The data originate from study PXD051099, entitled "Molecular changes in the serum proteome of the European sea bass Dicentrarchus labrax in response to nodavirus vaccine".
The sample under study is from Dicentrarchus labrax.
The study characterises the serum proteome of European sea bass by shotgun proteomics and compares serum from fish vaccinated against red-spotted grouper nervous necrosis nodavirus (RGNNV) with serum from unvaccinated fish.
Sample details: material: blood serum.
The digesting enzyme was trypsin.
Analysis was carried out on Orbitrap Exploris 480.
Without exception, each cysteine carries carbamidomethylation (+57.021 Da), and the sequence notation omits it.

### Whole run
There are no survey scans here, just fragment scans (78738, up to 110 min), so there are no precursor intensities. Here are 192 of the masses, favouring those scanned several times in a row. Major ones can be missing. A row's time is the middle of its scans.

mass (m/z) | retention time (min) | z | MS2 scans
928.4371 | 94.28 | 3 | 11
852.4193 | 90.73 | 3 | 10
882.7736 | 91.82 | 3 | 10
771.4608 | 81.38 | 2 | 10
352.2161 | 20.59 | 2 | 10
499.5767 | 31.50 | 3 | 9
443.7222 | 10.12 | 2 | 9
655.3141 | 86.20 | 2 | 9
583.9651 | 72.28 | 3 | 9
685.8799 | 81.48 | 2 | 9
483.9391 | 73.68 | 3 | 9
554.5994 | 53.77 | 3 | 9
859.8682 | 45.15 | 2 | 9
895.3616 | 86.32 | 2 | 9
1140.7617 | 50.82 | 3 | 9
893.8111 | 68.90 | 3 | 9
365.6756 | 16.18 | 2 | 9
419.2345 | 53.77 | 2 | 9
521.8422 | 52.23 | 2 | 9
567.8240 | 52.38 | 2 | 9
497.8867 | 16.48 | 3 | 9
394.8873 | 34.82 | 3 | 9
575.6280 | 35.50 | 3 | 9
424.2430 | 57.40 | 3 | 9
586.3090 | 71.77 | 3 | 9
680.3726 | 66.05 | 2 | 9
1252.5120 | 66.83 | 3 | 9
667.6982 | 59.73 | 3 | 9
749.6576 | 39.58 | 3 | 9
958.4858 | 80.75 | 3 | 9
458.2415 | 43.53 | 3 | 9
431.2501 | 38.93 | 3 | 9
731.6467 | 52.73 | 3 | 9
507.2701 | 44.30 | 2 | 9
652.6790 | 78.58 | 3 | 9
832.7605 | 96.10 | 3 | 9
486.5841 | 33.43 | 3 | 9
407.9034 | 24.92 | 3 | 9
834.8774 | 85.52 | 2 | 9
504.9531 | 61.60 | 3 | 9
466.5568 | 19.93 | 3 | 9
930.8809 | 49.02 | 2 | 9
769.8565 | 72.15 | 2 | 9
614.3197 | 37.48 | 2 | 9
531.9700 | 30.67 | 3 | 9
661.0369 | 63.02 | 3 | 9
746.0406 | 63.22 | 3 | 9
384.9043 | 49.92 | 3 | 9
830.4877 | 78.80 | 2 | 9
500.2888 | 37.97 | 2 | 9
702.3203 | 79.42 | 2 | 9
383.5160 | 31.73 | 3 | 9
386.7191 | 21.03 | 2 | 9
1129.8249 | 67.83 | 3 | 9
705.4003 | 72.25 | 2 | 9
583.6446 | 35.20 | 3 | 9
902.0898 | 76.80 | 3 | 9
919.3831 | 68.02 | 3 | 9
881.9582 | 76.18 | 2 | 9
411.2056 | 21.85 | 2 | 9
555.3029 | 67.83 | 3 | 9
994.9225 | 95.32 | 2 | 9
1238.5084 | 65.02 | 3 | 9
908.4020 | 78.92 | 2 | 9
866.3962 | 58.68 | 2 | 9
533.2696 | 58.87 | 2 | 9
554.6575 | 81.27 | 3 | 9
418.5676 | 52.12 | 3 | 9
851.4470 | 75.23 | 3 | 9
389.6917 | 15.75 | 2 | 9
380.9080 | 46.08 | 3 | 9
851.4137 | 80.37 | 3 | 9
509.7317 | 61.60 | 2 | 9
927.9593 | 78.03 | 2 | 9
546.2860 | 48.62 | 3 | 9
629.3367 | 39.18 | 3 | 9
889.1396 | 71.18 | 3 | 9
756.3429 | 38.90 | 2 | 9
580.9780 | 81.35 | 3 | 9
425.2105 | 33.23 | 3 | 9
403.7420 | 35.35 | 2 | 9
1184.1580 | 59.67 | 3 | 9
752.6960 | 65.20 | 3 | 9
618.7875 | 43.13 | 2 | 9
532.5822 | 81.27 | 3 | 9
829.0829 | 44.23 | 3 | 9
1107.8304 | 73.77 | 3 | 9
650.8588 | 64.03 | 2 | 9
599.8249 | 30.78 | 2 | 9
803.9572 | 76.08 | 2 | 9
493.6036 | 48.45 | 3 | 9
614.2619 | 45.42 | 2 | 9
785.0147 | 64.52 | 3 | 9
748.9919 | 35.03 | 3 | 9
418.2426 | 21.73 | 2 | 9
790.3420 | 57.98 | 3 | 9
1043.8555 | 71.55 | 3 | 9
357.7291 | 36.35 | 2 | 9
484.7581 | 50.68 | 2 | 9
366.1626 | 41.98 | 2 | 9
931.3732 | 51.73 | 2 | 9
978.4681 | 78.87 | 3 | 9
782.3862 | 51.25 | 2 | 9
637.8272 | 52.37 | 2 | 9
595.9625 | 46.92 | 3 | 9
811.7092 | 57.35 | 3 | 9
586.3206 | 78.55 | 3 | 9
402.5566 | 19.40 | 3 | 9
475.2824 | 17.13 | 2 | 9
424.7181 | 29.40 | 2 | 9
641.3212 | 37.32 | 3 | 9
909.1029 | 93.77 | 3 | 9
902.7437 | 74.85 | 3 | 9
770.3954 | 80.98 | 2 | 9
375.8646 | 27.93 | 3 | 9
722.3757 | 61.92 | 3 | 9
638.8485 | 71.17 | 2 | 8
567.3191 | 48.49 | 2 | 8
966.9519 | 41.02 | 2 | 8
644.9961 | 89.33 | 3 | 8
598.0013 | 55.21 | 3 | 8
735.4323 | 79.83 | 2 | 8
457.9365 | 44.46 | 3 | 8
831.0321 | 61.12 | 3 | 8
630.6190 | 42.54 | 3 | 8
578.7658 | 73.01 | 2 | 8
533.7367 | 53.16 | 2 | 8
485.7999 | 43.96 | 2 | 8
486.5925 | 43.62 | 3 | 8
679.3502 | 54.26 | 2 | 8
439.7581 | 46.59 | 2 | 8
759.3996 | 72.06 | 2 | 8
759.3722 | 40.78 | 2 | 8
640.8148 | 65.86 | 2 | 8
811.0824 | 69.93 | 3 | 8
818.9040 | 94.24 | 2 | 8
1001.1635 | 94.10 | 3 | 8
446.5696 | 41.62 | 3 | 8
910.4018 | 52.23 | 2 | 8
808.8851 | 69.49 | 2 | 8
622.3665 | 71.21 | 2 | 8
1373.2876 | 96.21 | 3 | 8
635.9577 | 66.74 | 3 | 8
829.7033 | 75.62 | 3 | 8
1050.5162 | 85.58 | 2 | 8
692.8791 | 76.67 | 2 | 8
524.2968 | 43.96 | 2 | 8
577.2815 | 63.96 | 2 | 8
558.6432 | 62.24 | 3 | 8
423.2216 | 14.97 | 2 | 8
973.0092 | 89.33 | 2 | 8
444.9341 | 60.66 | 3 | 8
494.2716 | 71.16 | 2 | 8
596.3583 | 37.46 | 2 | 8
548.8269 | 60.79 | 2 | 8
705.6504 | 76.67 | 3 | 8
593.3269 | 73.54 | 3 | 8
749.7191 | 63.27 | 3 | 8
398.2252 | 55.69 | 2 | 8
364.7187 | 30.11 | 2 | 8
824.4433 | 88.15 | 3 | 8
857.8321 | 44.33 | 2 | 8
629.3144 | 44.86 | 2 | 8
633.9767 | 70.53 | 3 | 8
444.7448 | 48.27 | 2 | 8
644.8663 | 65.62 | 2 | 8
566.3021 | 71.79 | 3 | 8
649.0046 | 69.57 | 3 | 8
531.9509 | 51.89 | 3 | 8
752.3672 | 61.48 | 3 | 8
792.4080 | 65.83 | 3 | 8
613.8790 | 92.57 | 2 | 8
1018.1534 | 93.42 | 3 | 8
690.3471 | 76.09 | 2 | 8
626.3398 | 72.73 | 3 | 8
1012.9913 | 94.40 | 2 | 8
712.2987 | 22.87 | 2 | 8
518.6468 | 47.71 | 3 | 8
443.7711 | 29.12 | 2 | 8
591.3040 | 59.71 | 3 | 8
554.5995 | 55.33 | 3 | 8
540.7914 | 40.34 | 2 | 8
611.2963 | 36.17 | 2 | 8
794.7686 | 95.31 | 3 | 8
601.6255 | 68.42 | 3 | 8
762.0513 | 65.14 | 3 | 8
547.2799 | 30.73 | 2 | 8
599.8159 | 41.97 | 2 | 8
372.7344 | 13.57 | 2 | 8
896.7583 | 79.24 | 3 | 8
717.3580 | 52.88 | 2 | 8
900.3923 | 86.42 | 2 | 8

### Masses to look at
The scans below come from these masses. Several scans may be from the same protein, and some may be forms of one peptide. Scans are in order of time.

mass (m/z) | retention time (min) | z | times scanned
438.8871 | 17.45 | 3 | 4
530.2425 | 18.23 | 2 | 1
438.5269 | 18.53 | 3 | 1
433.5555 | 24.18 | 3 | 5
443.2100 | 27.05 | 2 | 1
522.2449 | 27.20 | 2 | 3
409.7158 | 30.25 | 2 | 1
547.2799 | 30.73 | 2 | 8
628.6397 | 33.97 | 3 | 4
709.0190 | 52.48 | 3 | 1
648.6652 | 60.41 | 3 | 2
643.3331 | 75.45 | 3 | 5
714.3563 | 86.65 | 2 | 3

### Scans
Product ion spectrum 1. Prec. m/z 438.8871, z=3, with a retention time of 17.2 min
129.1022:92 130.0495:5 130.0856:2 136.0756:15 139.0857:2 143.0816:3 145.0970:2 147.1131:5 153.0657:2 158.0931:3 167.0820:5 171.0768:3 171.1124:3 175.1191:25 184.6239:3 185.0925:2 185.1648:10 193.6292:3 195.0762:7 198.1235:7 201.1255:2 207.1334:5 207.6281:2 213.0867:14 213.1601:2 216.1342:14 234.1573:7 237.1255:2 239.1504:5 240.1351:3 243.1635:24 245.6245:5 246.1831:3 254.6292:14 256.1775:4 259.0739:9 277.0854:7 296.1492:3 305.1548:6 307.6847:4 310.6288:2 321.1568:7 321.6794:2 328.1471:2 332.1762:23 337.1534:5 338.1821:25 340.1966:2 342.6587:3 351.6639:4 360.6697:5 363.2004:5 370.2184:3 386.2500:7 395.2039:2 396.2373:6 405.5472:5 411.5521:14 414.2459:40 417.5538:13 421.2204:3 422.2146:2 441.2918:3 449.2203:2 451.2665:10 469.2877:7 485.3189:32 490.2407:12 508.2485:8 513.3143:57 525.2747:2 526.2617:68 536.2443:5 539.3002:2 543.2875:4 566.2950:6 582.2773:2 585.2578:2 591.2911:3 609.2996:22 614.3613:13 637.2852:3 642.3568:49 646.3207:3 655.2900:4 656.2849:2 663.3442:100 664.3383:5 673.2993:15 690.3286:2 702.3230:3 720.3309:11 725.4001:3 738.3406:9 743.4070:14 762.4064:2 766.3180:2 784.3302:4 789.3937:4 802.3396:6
Marked peaks:
* 136.0756 = imm. Y
* 158.0931 = y1-NH3
* 175.1191 = y1
* 207.6281 = b4++
* 239.1504 = b2-NH3
* 254.6292 = y4-H2O++
* 256.1775 = b2
* 305.1548 = y5-CH4SO++
* 321.1568 = y2-NH3
* 321.6794 = b6++
* 328.1471 = y5-H2O++
* 337.1534 = y5++
* 338.1821 = y2
* 386.2500 = a4
* 395.2039 = b7++
* 396.2373 = b4-H2O
* 414.2459 = b4
* 417.5538 = precursor-CH4SO+++
* 421.2204 = y3-H2O
* 485.3189 = a5
* 508.2485 = y4-H2O
* 513.3143 = b5
* 526.2617 = y4
* 609.2996 = y5-CH4SO
* 614.3613 = a6
* 642.3568 = b6
* 655.2900 = y5-H2O
* 673.2993 = y5
* 738.3406 = y6-CH4SO
* 784.3302 = y6-H2O
* 789.3937 = b7
* 802.3396 = y6
Ranking:
1. VRGTVEM(+15.99)STYR, near certain

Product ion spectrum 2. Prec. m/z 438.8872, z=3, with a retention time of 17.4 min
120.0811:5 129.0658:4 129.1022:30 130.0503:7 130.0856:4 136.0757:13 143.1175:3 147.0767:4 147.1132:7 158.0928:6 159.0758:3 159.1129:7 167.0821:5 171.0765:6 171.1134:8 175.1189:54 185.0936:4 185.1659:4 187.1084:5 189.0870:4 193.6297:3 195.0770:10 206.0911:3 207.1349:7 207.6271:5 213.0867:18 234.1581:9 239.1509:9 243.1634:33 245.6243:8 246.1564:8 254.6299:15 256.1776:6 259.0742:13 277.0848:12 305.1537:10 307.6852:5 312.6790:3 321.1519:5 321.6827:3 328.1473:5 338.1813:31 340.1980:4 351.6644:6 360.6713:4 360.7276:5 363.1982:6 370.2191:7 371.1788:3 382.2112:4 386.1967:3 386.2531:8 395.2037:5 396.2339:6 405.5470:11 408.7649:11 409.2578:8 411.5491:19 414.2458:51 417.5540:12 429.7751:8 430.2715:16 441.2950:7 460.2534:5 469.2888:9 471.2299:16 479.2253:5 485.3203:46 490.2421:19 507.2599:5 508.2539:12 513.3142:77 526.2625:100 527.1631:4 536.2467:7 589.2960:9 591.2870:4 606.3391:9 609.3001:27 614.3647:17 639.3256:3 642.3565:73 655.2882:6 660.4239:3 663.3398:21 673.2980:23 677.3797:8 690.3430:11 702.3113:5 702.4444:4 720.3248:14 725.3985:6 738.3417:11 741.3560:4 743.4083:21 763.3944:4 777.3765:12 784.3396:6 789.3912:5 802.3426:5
The same precursor as scan 1 and at about the same time. The peaks in common include that scan's b6++, b7, b7++, y1, y2, y4, y5 and y6.
Marked peaks:
* 120.0811 = b2-NH3++
* 136.0757 = imm. Y
* 158.0928 = y1-NH3
* 159.0758 = int GT
* 171.0765 = int ST-H2O
* 175.1189 = y1
* 189.0870 = int ST
* 207.6271 = b4++
* 239.1509 = b2-NH3
* 254.6299 = y4-H2O++
* 256.1776 = b2
* 259.0742 = int EM(+15.99)-H2O
* 277.0848 = int EM(+15.99)
* 312.6790 = b6-H2O++
* 321.1519 = y2-NH3
* 321.6827 = b6++
* 328.1473 = y5-H2O++
* 338.1813 = y2
* 386.1967 = b7-H2O++
* 386.2531 = a4
* 395.2037 = b7++
* 396.2339 = b4-H2O
* 414.2458 = b4
* 417.5540 = precursor-CH4SO+++
* 485.3203 = a5
* 508.2539 = y4-H2O
* 513.3142 = b5
* 526.2625 = y4
* 609.3001 = y5-CH4SO
* 614.3647 = a6
* 642.3565 = b6
* 655.2882 = y5-H2O
* 673.2980 = y5
* 725.3985 = b7-CH4SO
* 738.3417 = y6-CH4SO
* 789.3912 = b7
* 802.3426 = y6
Ranking:
1. VRGTVEM(+15.99)STYR, near certain

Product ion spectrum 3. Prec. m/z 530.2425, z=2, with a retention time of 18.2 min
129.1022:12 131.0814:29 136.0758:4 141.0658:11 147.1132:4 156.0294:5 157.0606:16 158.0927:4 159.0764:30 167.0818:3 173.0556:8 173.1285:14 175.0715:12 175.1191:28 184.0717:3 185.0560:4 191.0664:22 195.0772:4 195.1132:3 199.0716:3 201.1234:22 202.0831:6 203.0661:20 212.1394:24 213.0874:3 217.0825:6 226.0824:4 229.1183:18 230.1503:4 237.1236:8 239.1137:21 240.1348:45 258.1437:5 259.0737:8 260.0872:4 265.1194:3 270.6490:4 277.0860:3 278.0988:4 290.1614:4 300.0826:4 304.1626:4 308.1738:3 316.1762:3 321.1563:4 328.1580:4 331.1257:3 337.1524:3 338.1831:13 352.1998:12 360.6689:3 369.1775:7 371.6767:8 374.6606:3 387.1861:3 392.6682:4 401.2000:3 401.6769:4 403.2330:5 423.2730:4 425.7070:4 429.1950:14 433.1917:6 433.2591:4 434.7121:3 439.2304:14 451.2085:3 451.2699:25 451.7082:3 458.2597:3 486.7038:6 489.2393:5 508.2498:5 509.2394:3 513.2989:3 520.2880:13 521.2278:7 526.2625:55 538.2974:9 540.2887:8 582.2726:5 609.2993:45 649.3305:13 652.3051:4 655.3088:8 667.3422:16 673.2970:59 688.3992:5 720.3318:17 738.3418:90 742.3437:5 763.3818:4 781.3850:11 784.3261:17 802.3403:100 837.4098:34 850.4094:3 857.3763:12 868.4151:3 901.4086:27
Against scan 1, this peptide measures about 255.17 Da lighter. The peaks in common include scan 1's y1, y2, y4, y5, y5++ and y6. Shifted by that mass: that scan's b4 to 159.0764 (b2 here), b5 to 258.1437 (b3 here), b6 to 387.1861 (b4 here).
Marked peaks:
* 131.0814 = a2
* 136.0758 = imm. Y
* 141.0658 = b2-H2O
* 158.0927 = y1-NH3
* 159.0764 = b2
* 173.1285 = int TV-CO
* 175.1191 = y1
* 201.1234 = int TV
* 229.1183 = int VE
* 230.1503 = a3
* 237.1236 = int TY-CO
* 240.1348 = b3-H2O
* 258.1437 = b3
* 259.0737 = int EM(+15.99)-H2O
* 265.1194 = int TY
* 277.0860 = int EM(+15.99)
* 321.1563 = y2-NH3
* 337.1524 = y5++
* 338.1831 = y2
* 369.1775 = b4-H2O
* 387.1861 = b4
* 392.6682 = y6-H2O++
* 401.6769 = y6++
* 439.2304 = y3
* 451.2085 = y7++
* 451.7082 = y7++ isotope
* 508.2498 = y4-H2O
* 509.2394 = y4-NH3
* 526.2625 = y4
* 609.2993 = y5-CH4SO
* 673.2970 = y5
* 738.3418 = y6-CH4SO
* 784.3261 = y6-H2O
* 802.3403 = y6
* 837.4098 = y7-CH4SO
* 901.4086 = y7
Ranking:
1. GTVEM(+15.99)STYR, near certain

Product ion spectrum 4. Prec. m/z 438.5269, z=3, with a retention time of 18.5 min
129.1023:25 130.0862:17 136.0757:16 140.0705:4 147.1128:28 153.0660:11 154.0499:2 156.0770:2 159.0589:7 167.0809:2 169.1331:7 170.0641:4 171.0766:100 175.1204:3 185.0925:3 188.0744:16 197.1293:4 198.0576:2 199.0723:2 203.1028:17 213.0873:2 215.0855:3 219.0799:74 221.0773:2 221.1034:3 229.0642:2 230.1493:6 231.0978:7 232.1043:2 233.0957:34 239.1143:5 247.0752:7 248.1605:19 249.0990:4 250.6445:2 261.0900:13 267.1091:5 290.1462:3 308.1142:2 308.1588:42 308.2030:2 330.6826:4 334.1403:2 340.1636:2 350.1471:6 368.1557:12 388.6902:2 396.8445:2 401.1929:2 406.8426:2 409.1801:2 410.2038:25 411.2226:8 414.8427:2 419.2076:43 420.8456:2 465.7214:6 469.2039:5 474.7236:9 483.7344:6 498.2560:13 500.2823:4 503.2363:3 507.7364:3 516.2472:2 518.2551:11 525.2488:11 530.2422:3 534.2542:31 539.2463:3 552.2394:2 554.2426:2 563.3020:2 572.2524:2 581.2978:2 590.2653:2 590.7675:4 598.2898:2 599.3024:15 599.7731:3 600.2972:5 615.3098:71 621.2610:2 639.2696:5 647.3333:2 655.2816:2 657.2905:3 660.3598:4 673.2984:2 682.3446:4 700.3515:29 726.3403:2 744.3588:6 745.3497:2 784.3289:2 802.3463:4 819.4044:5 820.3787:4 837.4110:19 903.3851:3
Marked peaks:
* 129.1023 = y1-H2O
* 130.0862 = y1-NH3
* 136.0757 = imm. Y
* 147.1128 = y1
* 185.0925 = int TT-H2O
* 203.1028 = int TT
* 213.0873 = int TE-H2O
* 215.0855 = int MT-H2O
* 219.0799 = a2
* 221.1034 = int HT-H2O
* 229.0642 = b2-H2O
* 230.1493 = y2-H2O
* 231.0978 = int TE
* 233.0957 = int MT
* 239.1143 = int HT
* 247.0752 = b2
* 248.1605 = y2
* 249.0990 = int EH-H2O
* 267.1091 = int EH
* 340.1636 = int HTT
* 350.1471 = int TEH-H2O
* 368.1557 = int TEH
* 410.2038 = y7-H2O++
* 411.2226 = y3
* 419.2076 = y7++
* 469.2039 = int TEHT
* 474.7236 = y8-H2O++
* 483.7344 = y8++
* 498.2560 = y4
* 525.2488 = y9-H2O++
* 534.2542 = y9++
* 581.2978 = y5-H2O
* 590.7675 = y10-H2O++
* 599.3024 = y5
* 599.7731 = y10++
* 657.2905 = precursor++
* 682.3446 = y6-H2O
* 700.3515 = y6
* 819.4044 = y7-H2O
* 820.3787 = y7-NH3
* 837.4110 = y7
Ranking:
1. DMTEHTTSYTK, near certain

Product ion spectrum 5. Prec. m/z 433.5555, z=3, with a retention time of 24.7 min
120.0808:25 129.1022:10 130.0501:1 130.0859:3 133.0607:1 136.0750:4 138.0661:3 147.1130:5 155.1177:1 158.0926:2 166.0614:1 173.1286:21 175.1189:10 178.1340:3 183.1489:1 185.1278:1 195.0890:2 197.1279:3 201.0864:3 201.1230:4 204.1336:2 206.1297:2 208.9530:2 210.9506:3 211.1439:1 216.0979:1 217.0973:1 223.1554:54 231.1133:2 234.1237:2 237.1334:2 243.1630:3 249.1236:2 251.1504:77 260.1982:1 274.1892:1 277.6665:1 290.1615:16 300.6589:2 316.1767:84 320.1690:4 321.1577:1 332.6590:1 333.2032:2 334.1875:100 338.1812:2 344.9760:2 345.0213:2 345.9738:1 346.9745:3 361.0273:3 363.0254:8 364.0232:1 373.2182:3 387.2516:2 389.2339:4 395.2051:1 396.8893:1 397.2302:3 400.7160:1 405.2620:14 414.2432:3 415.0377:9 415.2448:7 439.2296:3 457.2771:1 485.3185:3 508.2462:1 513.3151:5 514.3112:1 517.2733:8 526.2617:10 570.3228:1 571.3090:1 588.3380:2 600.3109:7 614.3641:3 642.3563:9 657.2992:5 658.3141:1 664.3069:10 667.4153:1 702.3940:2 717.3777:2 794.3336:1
Against scan 1, this peptide measures about 15.99 Da lighter. The peaks in common include that scan's b4, b5, b6, y1, y2 and y4. Shifted by that mass: that scan's y5 to 657.2992.
Marked peaks:
* 120.0808 = b2-NH3++
* 136.0750 = imm. Y
* 158.0926 = y1-NH3
* 175.1189 = y1
* 320.1690 = y2-H2O
* 321.1577 = y2-NH3
* 338.1812 = y2
* 414.2432 = b4
* 439.2296 = y3
* 485.3185 = a5
* 508.2462 = y4-H2O
* 513.3151 = b5
* 526.2617 = y4
* 614.3641 = a6
* 642.3563 = b6
* 657.2992 = y5
Ranking:
1. VRGTVEMSTYR, very likely

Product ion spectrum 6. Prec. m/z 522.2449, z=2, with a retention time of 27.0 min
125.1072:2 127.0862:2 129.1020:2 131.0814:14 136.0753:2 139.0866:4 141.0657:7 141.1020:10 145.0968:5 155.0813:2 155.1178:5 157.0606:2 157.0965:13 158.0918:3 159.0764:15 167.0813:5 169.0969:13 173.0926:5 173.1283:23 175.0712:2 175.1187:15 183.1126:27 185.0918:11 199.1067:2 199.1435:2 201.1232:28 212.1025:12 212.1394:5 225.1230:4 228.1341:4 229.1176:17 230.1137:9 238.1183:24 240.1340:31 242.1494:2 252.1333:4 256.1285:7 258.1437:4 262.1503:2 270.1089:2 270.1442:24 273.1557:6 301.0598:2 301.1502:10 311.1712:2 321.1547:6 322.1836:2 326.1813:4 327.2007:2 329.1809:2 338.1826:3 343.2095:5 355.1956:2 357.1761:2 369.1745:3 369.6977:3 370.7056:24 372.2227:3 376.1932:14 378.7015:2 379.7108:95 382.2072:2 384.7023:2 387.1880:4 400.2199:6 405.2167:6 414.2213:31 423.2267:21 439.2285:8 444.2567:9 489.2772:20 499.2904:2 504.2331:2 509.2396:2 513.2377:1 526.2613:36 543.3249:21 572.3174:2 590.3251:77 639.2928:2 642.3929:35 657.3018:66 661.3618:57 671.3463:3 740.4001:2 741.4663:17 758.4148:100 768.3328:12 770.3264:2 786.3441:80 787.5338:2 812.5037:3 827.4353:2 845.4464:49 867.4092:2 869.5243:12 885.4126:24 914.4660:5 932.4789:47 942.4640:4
Compared with scan 3, the neutral mass is about 16.00 Da lighter. The peaks in common include scan 3's b2, b3, b4, y1, y2, y3 and y4. Moved by the same mass: scan 3's y5 to 657.3018, y6 to 786.3441, y7 to 885.4126.
Marked peaks:
* 131.0814 = a2
* 136.0753 = imm. Y
* 141.0657 = b2-H2O
* 158.0918 = y1-NH3
* 159.0764 = b2
* 175.1187 = y1
* 240.1340 = b3-H2O
* 258.1437 = b3
* 321.1547 = y2-NH3
* 338.1826 = y2
* 369.1745 = b4-H2O
* 387.1880 = b4
* 439.2285 = y3
* 509.2396 = y4-NH3
* 513.2377 = precursor-H2O++
* 526.2613 = y4
* 639.2928 = y5-H2O
* 657.3018 = y5
* 768.3328 = y6-H2O
* 786.3441 = y6
* 867.4092 = y7-H2O
* 885.4126 = y7
Ranking:
1. GTVEMSTYR, near certain
Likely co-fragmented peptide: ATGAVVVTPAR/2 at m/z 521.31, with b2 173.0926, b3 230.1137, b4 301.1502, y3 343.2095, b5 400.2199, y4 444.2567, b6 499.2904, y5 543.3249, y6 642.3929, y7 741.4663, y8 812.5037, y9 869.5243

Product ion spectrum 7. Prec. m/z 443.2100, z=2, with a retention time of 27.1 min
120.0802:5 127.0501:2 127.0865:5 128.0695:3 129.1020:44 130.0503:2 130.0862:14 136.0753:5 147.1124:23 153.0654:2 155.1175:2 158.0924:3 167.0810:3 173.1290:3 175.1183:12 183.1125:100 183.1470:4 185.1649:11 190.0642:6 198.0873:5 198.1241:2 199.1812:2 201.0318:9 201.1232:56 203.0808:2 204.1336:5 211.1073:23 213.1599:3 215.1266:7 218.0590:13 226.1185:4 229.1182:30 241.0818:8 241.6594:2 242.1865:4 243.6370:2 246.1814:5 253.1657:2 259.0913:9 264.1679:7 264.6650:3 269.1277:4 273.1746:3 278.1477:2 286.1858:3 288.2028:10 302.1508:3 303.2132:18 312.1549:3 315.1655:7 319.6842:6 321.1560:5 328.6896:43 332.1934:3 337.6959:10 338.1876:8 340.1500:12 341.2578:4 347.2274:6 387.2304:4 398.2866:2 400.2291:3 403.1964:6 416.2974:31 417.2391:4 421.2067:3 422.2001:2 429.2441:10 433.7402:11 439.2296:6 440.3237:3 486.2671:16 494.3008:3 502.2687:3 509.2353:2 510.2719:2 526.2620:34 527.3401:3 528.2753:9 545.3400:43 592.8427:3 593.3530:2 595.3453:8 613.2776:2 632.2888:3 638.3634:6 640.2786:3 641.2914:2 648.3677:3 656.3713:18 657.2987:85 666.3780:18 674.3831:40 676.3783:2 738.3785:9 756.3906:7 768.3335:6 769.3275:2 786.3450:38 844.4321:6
Relative to scan 6, the neutral mass is about 158.07 Da lighter. The peaks in common include that scan's y1, y3, y4, y5 and y6. Moved by the same mass: that scan's b4 to 229.1182 (b2 here).
Marked peaks:
* 136.0753 = imm. Y
* 158.0924 = y1-NH3
* 175.1183 = y1
* 201.1232 = a2
* 211.1073 = b2-H2O
* 229.1182 = b2
* 321.1560 = y2-NH3
* 422.2001 = y3-NH3
* 439.2296 = y3
* 509.2353 = y4-NH3
* 526.2620 = y4
* 640.2786 = y5-NH3
* 657.2987 = y5
* 768.3335 = y6-H2O
* 786.3450 = y6
Ranking:
1. VEMSTYR, near certain

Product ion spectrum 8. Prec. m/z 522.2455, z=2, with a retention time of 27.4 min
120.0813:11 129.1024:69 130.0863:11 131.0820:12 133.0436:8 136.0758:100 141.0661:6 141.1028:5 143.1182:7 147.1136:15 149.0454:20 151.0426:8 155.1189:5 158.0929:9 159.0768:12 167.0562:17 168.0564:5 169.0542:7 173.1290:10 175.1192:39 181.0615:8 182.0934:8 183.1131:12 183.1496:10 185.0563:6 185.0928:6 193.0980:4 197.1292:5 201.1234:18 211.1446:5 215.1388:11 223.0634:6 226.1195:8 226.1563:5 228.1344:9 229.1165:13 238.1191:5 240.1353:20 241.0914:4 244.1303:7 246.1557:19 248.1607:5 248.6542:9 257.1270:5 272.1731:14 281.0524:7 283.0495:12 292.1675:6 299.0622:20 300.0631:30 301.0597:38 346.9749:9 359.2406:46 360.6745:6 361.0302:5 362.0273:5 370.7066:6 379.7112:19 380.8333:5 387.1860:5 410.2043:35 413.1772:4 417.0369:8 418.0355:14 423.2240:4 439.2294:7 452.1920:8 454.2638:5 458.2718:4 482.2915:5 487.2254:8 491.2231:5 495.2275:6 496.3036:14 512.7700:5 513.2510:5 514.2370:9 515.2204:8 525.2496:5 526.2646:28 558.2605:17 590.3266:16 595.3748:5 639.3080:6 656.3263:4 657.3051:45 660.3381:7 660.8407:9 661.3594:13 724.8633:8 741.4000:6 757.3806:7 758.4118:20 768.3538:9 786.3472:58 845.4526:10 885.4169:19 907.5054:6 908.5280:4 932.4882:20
Same precursor as scan 6 and at about the same time. Shared peaks include scan 6's b2, b4, y1, y3, y4, y5, y6 and y7.
Marked peaks:
* 131.0820 = a2
* 136.0758 = imm. Y
* 141.0661 = b2-H2O
* 158.0929 = y1-NH3
* 159.0768 = b2
* 175.1192 = y1
* 240.1353 = b3-H2O
* 387.1860 = b4
* 439.2294 = y3
* 526.2646 = y4
* 657.3051 = y5
* 786.3472 = y6
* 885.4169 = y7
Ranking:
1. GTVEMSTYR, near certain

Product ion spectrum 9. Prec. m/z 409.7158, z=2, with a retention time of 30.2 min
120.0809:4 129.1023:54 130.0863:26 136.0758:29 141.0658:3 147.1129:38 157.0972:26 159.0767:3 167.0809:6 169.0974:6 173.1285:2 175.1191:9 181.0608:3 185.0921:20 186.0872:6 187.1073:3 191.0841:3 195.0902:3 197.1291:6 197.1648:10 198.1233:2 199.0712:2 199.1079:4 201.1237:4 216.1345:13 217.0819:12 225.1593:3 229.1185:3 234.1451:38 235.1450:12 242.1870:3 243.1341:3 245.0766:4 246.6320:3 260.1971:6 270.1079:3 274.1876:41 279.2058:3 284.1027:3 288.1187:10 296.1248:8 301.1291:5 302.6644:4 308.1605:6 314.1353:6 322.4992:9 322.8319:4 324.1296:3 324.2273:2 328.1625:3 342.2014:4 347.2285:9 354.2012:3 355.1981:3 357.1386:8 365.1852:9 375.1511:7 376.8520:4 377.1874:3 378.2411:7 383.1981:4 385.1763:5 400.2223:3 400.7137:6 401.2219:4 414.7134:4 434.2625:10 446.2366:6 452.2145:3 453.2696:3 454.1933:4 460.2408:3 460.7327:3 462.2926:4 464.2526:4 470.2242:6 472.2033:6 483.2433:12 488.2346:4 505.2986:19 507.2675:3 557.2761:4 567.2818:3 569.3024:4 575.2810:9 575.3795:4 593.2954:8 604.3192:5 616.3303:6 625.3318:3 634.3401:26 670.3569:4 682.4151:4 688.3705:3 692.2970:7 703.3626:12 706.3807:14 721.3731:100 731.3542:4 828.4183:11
Marked peaks:
* 129.1023 = y1-H2O
* 130.0863 = y1-NH3
* 141.0658 = int AS-H2O
* 147.1129 = y1
* 157.0972 = a2
* 159.0767 = int AS
* 167.0809 = b2-H2O
* 173.1285 = int SL-CO
* 185.0921 = b2
* 199.0712 = int SE-H2O
* 201.1237 = int SL
* 216.1345 = y2-H2O
* 217.0819 = int SE
* 234.1451 = y2
* 270.1079 = int SEA-H2O
* 288.1187 = int SEA
* 296.1248 = b3-H2O
* 314.1353 = b3
* 347.2285 = y3
* 375.1511 = int SEAS
* 385.1763 = b4
* 400.7137 = precursor-H2O++
* 434.2625 = y4
* 454.1933 = b5-H2O
* 472.2033 = b5
* 505.2986 = y5
* 567.2818 = b6-H2O
* 616.3303 = y6-H2O
* 634.3401 = y6
* 703.3626 = y7-H2O
* 721.3731 = y7
Ranking:
1. PSEASLSK, near certain

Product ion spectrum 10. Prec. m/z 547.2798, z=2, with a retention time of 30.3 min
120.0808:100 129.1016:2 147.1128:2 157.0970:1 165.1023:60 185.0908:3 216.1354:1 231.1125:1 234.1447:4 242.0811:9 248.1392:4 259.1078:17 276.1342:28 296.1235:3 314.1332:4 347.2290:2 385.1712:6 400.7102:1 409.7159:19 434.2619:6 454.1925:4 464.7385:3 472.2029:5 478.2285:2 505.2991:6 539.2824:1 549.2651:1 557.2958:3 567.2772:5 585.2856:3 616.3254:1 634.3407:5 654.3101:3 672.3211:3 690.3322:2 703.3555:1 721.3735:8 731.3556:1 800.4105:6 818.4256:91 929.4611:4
Against scan 9, the neutral mass is about 275.13 Da heavier. Shared peaks include that scan's y1, y2, y3, y4, y5, y6 and y7.
Marked peaks:
* 120.0808 = imm. F
* 129.1016 = y1-H2O
* 147.1128 = y1
* 157.0970 = int PS-CO
* 185.0908 = int PS
* 216.1354 = y2-H2O
* 234.1447 = y2
* 248.1392 = a2
* 259.1078 = b2-NH3
* 276.1342 = b2
* 296.1235 = int PSE-H2O
* 314.1332 = int PSE
* 347.2290 = y3
* 385.1712 = int PSEA
* 400.7102 = y8-H2O++
* 409.7159 = y8++
* 434.2619 = y4
* 464.7385 = y9-H2O++
* 472.2029 = int PSEAS
* 505.2991 = y5
* 585.2856 = int PSEASL
* 616.3254 = y6-H2O
* 634.3407 = y6
* 703.3555 = y7-H2O
* 721.3735 = y7
* 800.4105 = y8-H2O
* 818.4256 = y8
* 929.4611 = y9-NH3
Ranking:
1. FQPSEASLSK, near certain

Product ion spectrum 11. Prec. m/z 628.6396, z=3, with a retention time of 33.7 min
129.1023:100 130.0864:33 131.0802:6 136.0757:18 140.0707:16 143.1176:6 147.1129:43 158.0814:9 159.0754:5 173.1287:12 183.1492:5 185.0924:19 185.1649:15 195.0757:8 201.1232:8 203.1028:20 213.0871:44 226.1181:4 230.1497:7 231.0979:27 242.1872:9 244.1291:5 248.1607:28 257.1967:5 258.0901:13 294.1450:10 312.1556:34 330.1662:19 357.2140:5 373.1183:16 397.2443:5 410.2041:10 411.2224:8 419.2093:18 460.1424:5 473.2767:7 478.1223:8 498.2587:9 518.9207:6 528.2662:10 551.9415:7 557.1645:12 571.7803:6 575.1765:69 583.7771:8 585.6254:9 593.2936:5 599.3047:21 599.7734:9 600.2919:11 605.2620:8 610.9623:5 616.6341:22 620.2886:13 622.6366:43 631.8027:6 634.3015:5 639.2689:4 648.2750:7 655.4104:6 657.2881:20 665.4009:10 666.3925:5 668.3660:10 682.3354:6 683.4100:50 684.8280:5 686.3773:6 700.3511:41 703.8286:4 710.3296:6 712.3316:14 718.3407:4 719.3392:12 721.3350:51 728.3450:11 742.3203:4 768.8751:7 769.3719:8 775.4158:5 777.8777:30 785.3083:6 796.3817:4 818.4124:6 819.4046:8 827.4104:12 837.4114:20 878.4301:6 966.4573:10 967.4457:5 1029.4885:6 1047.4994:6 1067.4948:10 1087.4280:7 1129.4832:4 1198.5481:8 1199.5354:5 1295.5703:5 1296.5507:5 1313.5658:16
Relative to scan 4, the neutral mass is about 570.34 Da heavier. Shared peaks include that scan's y2, y3, y4, y5, y6, y7, y7++ and y10++.
Marked peaks:
* 129.1023 = y1-H2O
* 130.0864 = y1-NH3
* 136.0757 = imm. Y
* 147.1129 = y1
* 173.1287 = int TV-CO
* 201.1232 = int TV
* 203.1028 = a2
* 213.0871 = b2-H2O
* 230.1497 = y2-H2O
* 231.0979 = b2
* 242.1872 = int IK
* 244.1291 = int KD
* 248.1607 = y2
* 312.1556 = b3-H2O
* 330.1662 = b3
* 357.2140 = int IKD
* 410.2041 = y7-H2O++
* 411.2224 = y3
* 419.2093 = y7++
* 498.2587 = y4
* 518.9207 = y13+++
* 551.9415 = y14+++
* 583.7771 = b10-H2O++
* 585.6254 = y15+++
* 599.3047 = y5
* 599.7734 = y10++
* 622.6366 = precursor-H2O+++
* 634.3015 = b11-H2O++
* 657.2881 = y11++
* 668.3660 = b6-H2O
* 682.3354 = y6-H2O
* 684.8280 = b12-H2O++
* 686.3773 = b6
* 700.3511 = y6
* 712.3316 = y12-H2O++
* 721.3350 = y12++
* 728.3450 = b13-H2O++
* 768.8751 = y13-H2O++
* 769.3719 = y13-NH3++
* 777.8777 = y13++
* 818.4124 = y14-H2O++
* 819.4046 = y7-H2O
* 827.4104 = y14++
* 837.4114 = y7
* 966.4573 = y8
* 1029.4885 = b9-H2O
* 1047.4994 = b9
* 1067.4948 = y9
* 1198.5481 = y10
* 1296.5507 = y11-NH3
* 1313.5658 = y11
Ranking:
1. ETVIKDMTEHTTSYTK, near certain

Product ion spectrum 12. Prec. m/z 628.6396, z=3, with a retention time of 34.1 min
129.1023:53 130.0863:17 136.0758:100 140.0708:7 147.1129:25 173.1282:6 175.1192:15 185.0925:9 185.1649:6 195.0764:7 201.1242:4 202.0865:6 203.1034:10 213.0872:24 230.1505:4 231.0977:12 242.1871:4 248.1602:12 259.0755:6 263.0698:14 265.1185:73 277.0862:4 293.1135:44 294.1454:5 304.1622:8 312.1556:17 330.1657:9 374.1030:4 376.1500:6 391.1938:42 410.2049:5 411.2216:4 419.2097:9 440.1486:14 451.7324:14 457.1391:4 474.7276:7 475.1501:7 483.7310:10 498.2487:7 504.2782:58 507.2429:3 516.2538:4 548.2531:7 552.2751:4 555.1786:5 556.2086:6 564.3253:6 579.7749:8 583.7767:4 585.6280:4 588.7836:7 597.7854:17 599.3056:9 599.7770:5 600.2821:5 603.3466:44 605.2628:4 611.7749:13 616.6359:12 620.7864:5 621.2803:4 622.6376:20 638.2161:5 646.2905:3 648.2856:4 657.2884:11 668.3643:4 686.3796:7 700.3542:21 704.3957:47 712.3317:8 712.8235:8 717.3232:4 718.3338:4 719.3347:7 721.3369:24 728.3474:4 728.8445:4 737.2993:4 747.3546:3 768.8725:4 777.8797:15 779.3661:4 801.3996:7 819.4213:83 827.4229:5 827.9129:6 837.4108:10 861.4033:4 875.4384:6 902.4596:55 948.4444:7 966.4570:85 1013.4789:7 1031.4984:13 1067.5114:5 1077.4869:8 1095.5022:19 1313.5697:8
The same precursor as scan 11 and at about the same time. Shared peaks include scan 11's y9, y10++, y11, y11++, y12++, y13++, y14++ and y15+++.
Marked peaks:
* 129.1023 = y1-H2O
* 130.0863 = y1-NH3
* 136.0758 = imm. Y
* 147.1129 = y1
* 203.1034 = a2
* 213.0872 = b2-H2O
* 230.1505 = y2-H2O
* 231.0977 = b2
* 248.1602 = y2
* 312.1556 = b3-H2O
* 330.1657 = b3
* 410.2049 = y7-H2O++
* 411.2216 = y3
* 419.2097 = y7++
* 474.7276 = y8-H2O++
* 483.7310 = y8++
* 583.7767 = b10-H2O++
* 585.6280 = y15+++
* 599.3056 = y5
* 599.7770 = y10++
* 600.2821 = y10++ isotope
* 622.6376 = precursor-H2O+++
* 648.2856 = y11-H2O++
* 657.2884 = y11++
* 668.3643 = b6-H2O
* 686.3796 = b6
* 700.3542 = y6
* 712.3317 = y12-H2O++
* 712.8235 = y12-NH3++
* 721.3369 = y12++
* 728.3474 = b13-H2O++
* 728.8445 = b13-NH3++
* 768.8725 = y13-H2O++
* 777.8797 = y13++
* 827.4229 = y14++
* 837.4108 = y7
* 948.4444 = y8-H2O
* 966.4570 = y8
* 1067.5114 = y9
* 1313.5697 = y11
Ranking:
1. ETVIKDMTEHTTSYTK, near certain

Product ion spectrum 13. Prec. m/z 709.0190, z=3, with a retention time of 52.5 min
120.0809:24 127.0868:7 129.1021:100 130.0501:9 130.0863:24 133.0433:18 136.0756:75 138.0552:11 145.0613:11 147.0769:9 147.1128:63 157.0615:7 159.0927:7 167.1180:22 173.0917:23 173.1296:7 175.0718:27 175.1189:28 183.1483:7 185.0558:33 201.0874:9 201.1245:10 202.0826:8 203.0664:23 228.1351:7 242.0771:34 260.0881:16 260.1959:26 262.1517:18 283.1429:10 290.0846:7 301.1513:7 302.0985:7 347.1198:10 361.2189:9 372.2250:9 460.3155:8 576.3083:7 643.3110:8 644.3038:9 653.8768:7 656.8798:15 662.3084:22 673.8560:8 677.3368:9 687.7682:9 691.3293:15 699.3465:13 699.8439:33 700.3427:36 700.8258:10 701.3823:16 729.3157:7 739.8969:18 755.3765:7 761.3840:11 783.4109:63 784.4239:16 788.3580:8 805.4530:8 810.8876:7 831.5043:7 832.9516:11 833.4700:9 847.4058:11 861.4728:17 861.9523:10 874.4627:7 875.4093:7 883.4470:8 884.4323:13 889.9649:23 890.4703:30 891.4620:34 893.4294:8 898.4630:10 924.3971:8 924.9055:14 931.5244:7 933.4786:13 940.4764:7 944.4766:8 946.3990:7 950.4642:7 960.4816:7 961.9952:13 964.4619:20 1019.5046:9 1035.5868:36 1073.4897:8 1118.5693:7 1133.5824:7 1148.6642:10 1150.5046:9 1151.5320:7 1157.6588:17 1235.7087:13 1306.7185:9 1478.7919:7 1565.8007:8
Marked peaks:
* 120.0809 = imm. F
* 129.1021 = y1-H2O
* 130.0863 = y1-NH3
* 147.1128 = y1
* 175.0718 = a2
* 185.0558 = b2-H2O
* 202.0826 = int GSG
* 203.0664 = b2
* 242.0771 = b3-H2O
* 260.0881 = b3
* 260.1959 = y2
* 301.1513 = int SGGV
* 347.1198 = b4
* 460.3155 = y4
* 653.8768 = y12++
* 739.8969 = y14++
* 783.4109 = y15++
* 831.5043 = y7
* 832.9516 = y16++
* 861.4728 = y17++
* 889.9649 = y18++
* 890.4703 = y18++ isotope
* 924.9055 = b20-NH3++
* 933.4786 = y19++
* 961.9952 = y20++
* 1035.5868 = y9
* 1148.6642 = y10
* 1235.7087 = y11
* 1306.7185 = y12
* 1478.7919 = y14
* 1565.8007 = y15
Ranking:
1. DSGSGGVSGDASIGFNKETVIK, near certain

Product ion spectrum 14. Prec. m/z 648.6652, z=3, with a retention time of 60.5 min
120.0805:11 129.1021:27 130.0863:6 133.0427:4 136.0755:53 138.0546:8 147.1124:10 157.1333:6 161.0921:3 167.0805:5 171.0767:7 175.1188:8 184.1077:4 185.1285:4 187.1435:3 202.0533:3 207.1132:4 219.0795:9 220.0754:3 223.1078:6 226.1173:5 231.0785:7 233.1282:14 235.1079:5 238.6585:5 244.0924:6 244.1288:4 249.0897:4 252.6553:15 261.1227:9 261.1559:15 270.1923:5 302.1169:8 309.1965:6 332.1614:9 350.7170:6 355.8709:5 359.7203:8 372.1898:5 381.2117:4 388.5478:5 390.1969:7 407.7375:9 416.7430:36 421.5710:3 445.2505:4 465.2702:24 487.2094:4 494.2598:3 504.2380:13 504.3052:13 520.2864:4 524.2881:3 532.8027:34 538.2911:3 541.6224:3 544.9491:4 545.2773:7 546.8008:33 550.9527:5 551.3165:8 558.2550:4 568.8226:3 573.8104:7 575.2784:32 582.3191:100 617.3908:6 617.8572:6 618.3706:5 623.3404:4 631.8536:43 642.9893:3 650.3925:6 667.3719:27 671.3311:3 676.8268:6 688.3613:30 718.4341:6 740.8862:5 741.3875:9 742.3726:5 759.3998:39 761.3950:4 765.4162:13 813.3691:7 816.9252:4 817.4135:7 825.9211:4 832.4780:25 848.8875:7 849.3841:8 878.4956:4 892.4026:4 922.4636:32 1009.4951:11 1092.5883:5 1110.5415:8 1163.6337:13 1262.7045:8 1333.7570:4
Marked peaks:
* 120.0805 = imm. F
* 129.1021 = y1-H2O
* 130.0863 = y1-NH3
* 147.1124 = y1
* 381.2117 = y3
* 551.3165 = y5
* 642.9893 = precursor-NH3+++
* 650.3925 = y6
* 765.4162 = y7
* 878.4956 = y8
Ranking:
1. QMLKEM(+15.99)TSTIDVGLSFK, very likely
2. QM(+15.99)LKEMTSTIDVGLSFK, long shot
Too few site-determining ions to place the modification firmly.

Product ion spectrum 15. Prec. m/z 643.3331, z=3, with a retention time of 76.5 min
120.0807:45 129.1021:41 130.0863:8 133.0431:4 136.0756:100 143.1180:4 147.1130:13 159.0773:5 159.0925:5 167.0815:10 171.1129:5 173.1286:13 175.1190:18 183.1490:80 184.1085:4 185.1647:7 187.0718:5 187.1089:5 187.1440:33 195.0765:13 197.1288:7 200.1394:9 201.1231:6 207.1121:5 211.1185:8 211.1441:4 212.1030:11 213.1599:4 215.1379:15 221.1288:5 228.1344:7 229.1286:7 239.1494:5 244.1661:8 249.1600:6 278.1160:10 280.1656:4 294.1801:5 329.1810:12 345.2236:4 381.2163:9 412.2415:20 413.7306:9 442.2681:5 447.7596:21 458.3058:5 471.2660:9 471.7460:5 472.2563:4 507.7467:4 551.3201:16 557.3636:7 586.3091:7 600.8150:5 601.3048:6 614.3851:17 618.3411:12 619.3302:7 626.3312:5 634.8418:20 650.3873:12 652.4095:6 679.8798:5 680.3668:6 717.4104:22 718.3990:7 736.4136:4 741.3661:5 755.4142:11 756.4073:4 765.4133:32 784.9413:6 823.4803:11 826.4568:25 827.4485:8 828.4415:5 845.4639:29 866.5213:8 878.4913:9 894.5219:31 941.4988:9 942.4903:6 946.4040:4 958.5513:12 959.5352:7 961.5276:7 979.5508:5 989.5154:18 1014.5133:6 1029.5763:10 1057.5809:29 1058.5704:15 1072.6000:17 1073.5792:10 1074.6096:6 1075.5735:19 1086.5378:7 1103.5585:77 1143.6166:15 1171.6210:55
Compared with scan 14, the neutral mass is about 16.00 Da lighter. The peaks in common include that scan's y1, y3, y5, y6, y7 and y8.
Marked peaks:
* 120.0807 = imm. F
* 129.1021 = y1-H2O
* 130.0863 = y1-NH3
* 147.1130 = y1
* 294.1801 = y2
* 381.2163 = y3
* 551.3201 = y5
* 650.3873 = y6
* 765.4133 = y7
* 878.4913 = y8
* 961.5276 = y9-H2O
* 979.5508 = y9
Ranking:
1. QMLKEMTSTIDVGLSFK, very likely
Likely co-fragmented peptide: TLNLQVCALVR/2 at m/z 643.87, with y1 175.1190, b2 215.1379, b3 329.1810, b4 442.2681, y4 458.3058, y5 618.3411, y6 717.4104, y7 845.4639, y8 958.5513, y9 1072.6000

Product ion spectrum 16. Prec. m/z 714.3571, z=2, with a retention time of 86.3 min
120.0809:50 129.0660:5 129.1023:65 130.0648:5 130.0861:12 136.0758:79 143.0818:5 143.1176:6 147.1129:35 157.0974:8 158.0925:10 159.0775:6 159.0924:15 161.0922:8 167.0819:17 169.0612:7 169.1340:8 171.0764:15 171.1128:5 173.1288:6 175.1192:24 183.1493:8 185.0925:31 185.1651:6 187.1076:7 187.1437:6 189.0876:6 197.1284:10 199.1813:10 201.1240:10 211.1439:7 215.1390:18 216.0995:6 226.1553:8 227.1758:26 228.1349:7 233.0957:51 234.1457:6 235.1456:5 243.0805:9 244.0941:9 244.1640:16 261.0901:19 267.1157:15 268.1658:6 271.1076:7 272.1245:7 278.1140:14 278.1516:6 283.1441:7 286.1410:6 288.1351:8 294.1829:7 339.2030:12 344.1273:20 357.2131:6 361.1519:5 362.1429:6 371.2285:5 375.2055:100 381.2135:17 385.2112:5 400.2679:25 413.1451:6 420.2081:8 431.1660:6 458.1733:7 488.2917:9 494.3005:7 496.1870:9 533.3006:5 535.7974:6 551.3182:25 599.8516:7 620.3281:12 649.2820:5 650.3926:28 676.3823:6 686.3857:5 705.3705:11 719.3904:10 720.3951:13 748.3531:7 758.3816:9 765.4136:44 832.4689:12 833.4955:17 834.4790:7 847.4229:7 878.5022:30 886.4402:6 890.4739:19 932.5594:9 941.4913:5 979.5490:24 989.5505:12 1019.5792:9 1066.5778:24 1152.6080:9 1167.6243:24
Against scan 15, the neutral mass is about 500.28 Da lighter. Shared peaks include that scan's y1, y2, y3, y5, y6, y7, y8 and y9.
Marked peaks:
* 120.0809 = imm. F
* 129.1023 = y1-H2O
* 130.0861 = y1-NH3
* 147.1129 = y1
* 233.0957 = a2
* 243.0805 = b2-H2O
* 261.0901 = b2
* 272.1245 = int DVG
* 294.1829 = y2
* 344.1273 = b3-H2O
* 357.2131 = int VGLS
* 362.1429 = b3
* 381.2135 = y3
* 385.2112 = int IDVG
* 431.1660 = b4-H2O
* 494.3005 = y4
* 551.3182 = y5
* 650.3926 = y6
* 765.4136 = y7
* 878.5022 = y8
* 979.5490 = y9
* 1066.5778 = y10
* 1167.6243 = y11
Ranking:
1. EMTSTIDVGLSFK, near certain
Likely co-fragmented peptide: EGGYSVIVSIGESK/2 at m/z 712.87, with y2 234.1457, b3 244.0941, y4 420.2081, y6 620.3281, y7 719.3904

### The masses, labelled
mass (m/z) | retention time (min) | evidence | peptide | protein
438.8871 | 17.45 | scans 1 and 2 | VRGTVEM(+15.99)STYR | Complement component C9 (A0A8C4F532)
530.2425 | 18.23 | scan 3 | GTVEM(+15.99)STYR | Complement component C9 (A0A8C4F532)
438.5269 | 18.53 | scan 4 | DMTEHTTSYTK | Complement component C9 (A0A8C4F532)
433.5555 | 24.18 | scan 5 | VRGTVEMSTYR | Complement component C9 (A0A8C4F532)
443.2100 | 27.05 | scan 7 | VEMSTYR | Complement component C9 (A0A8C4F532)
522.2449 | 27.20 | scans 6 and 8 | GTVEMSTYR | Complement component C9 (A0A8C4F532)
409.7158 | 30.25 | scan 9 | PSEASLSK | Complement component C9 (A0A8C4F532)
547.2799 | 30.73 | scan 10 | FQPSEASLSK | Complement component C9 (A0A8C4F532)
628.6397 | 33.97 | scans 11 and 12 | ETVIKDMTEHTTSYTK | Complement component C9 (A0A8C4F532)
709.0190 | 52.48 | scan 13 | DSGSGGVSGDASIGFNKETVIK | Complement component C9 (A0A8C4F532)
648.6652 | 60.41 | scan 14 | QMLKEM(+15.99)TSTIDVGLSFK (site uncertain) | Complement component C9 (A0A8C4F532)
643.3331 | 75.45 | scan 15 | QMLKEMTSTIDVGLSFK | Complement component C9 (A0A8C4F532)
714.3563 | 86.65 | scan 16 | EMTSTIDVGLSFK | Complement component C9 (A0A8C4F532)

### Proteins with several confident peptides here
- Scans 1, 2, 3, 4, 5, 6, 7, 8, 9, 10, 11, 12, 13, 14, 15 and 16: 10 peptides of Complement component C9 (A0A8C4F532). These scans cover residues 283-342 and 349-359 of its 654 residues.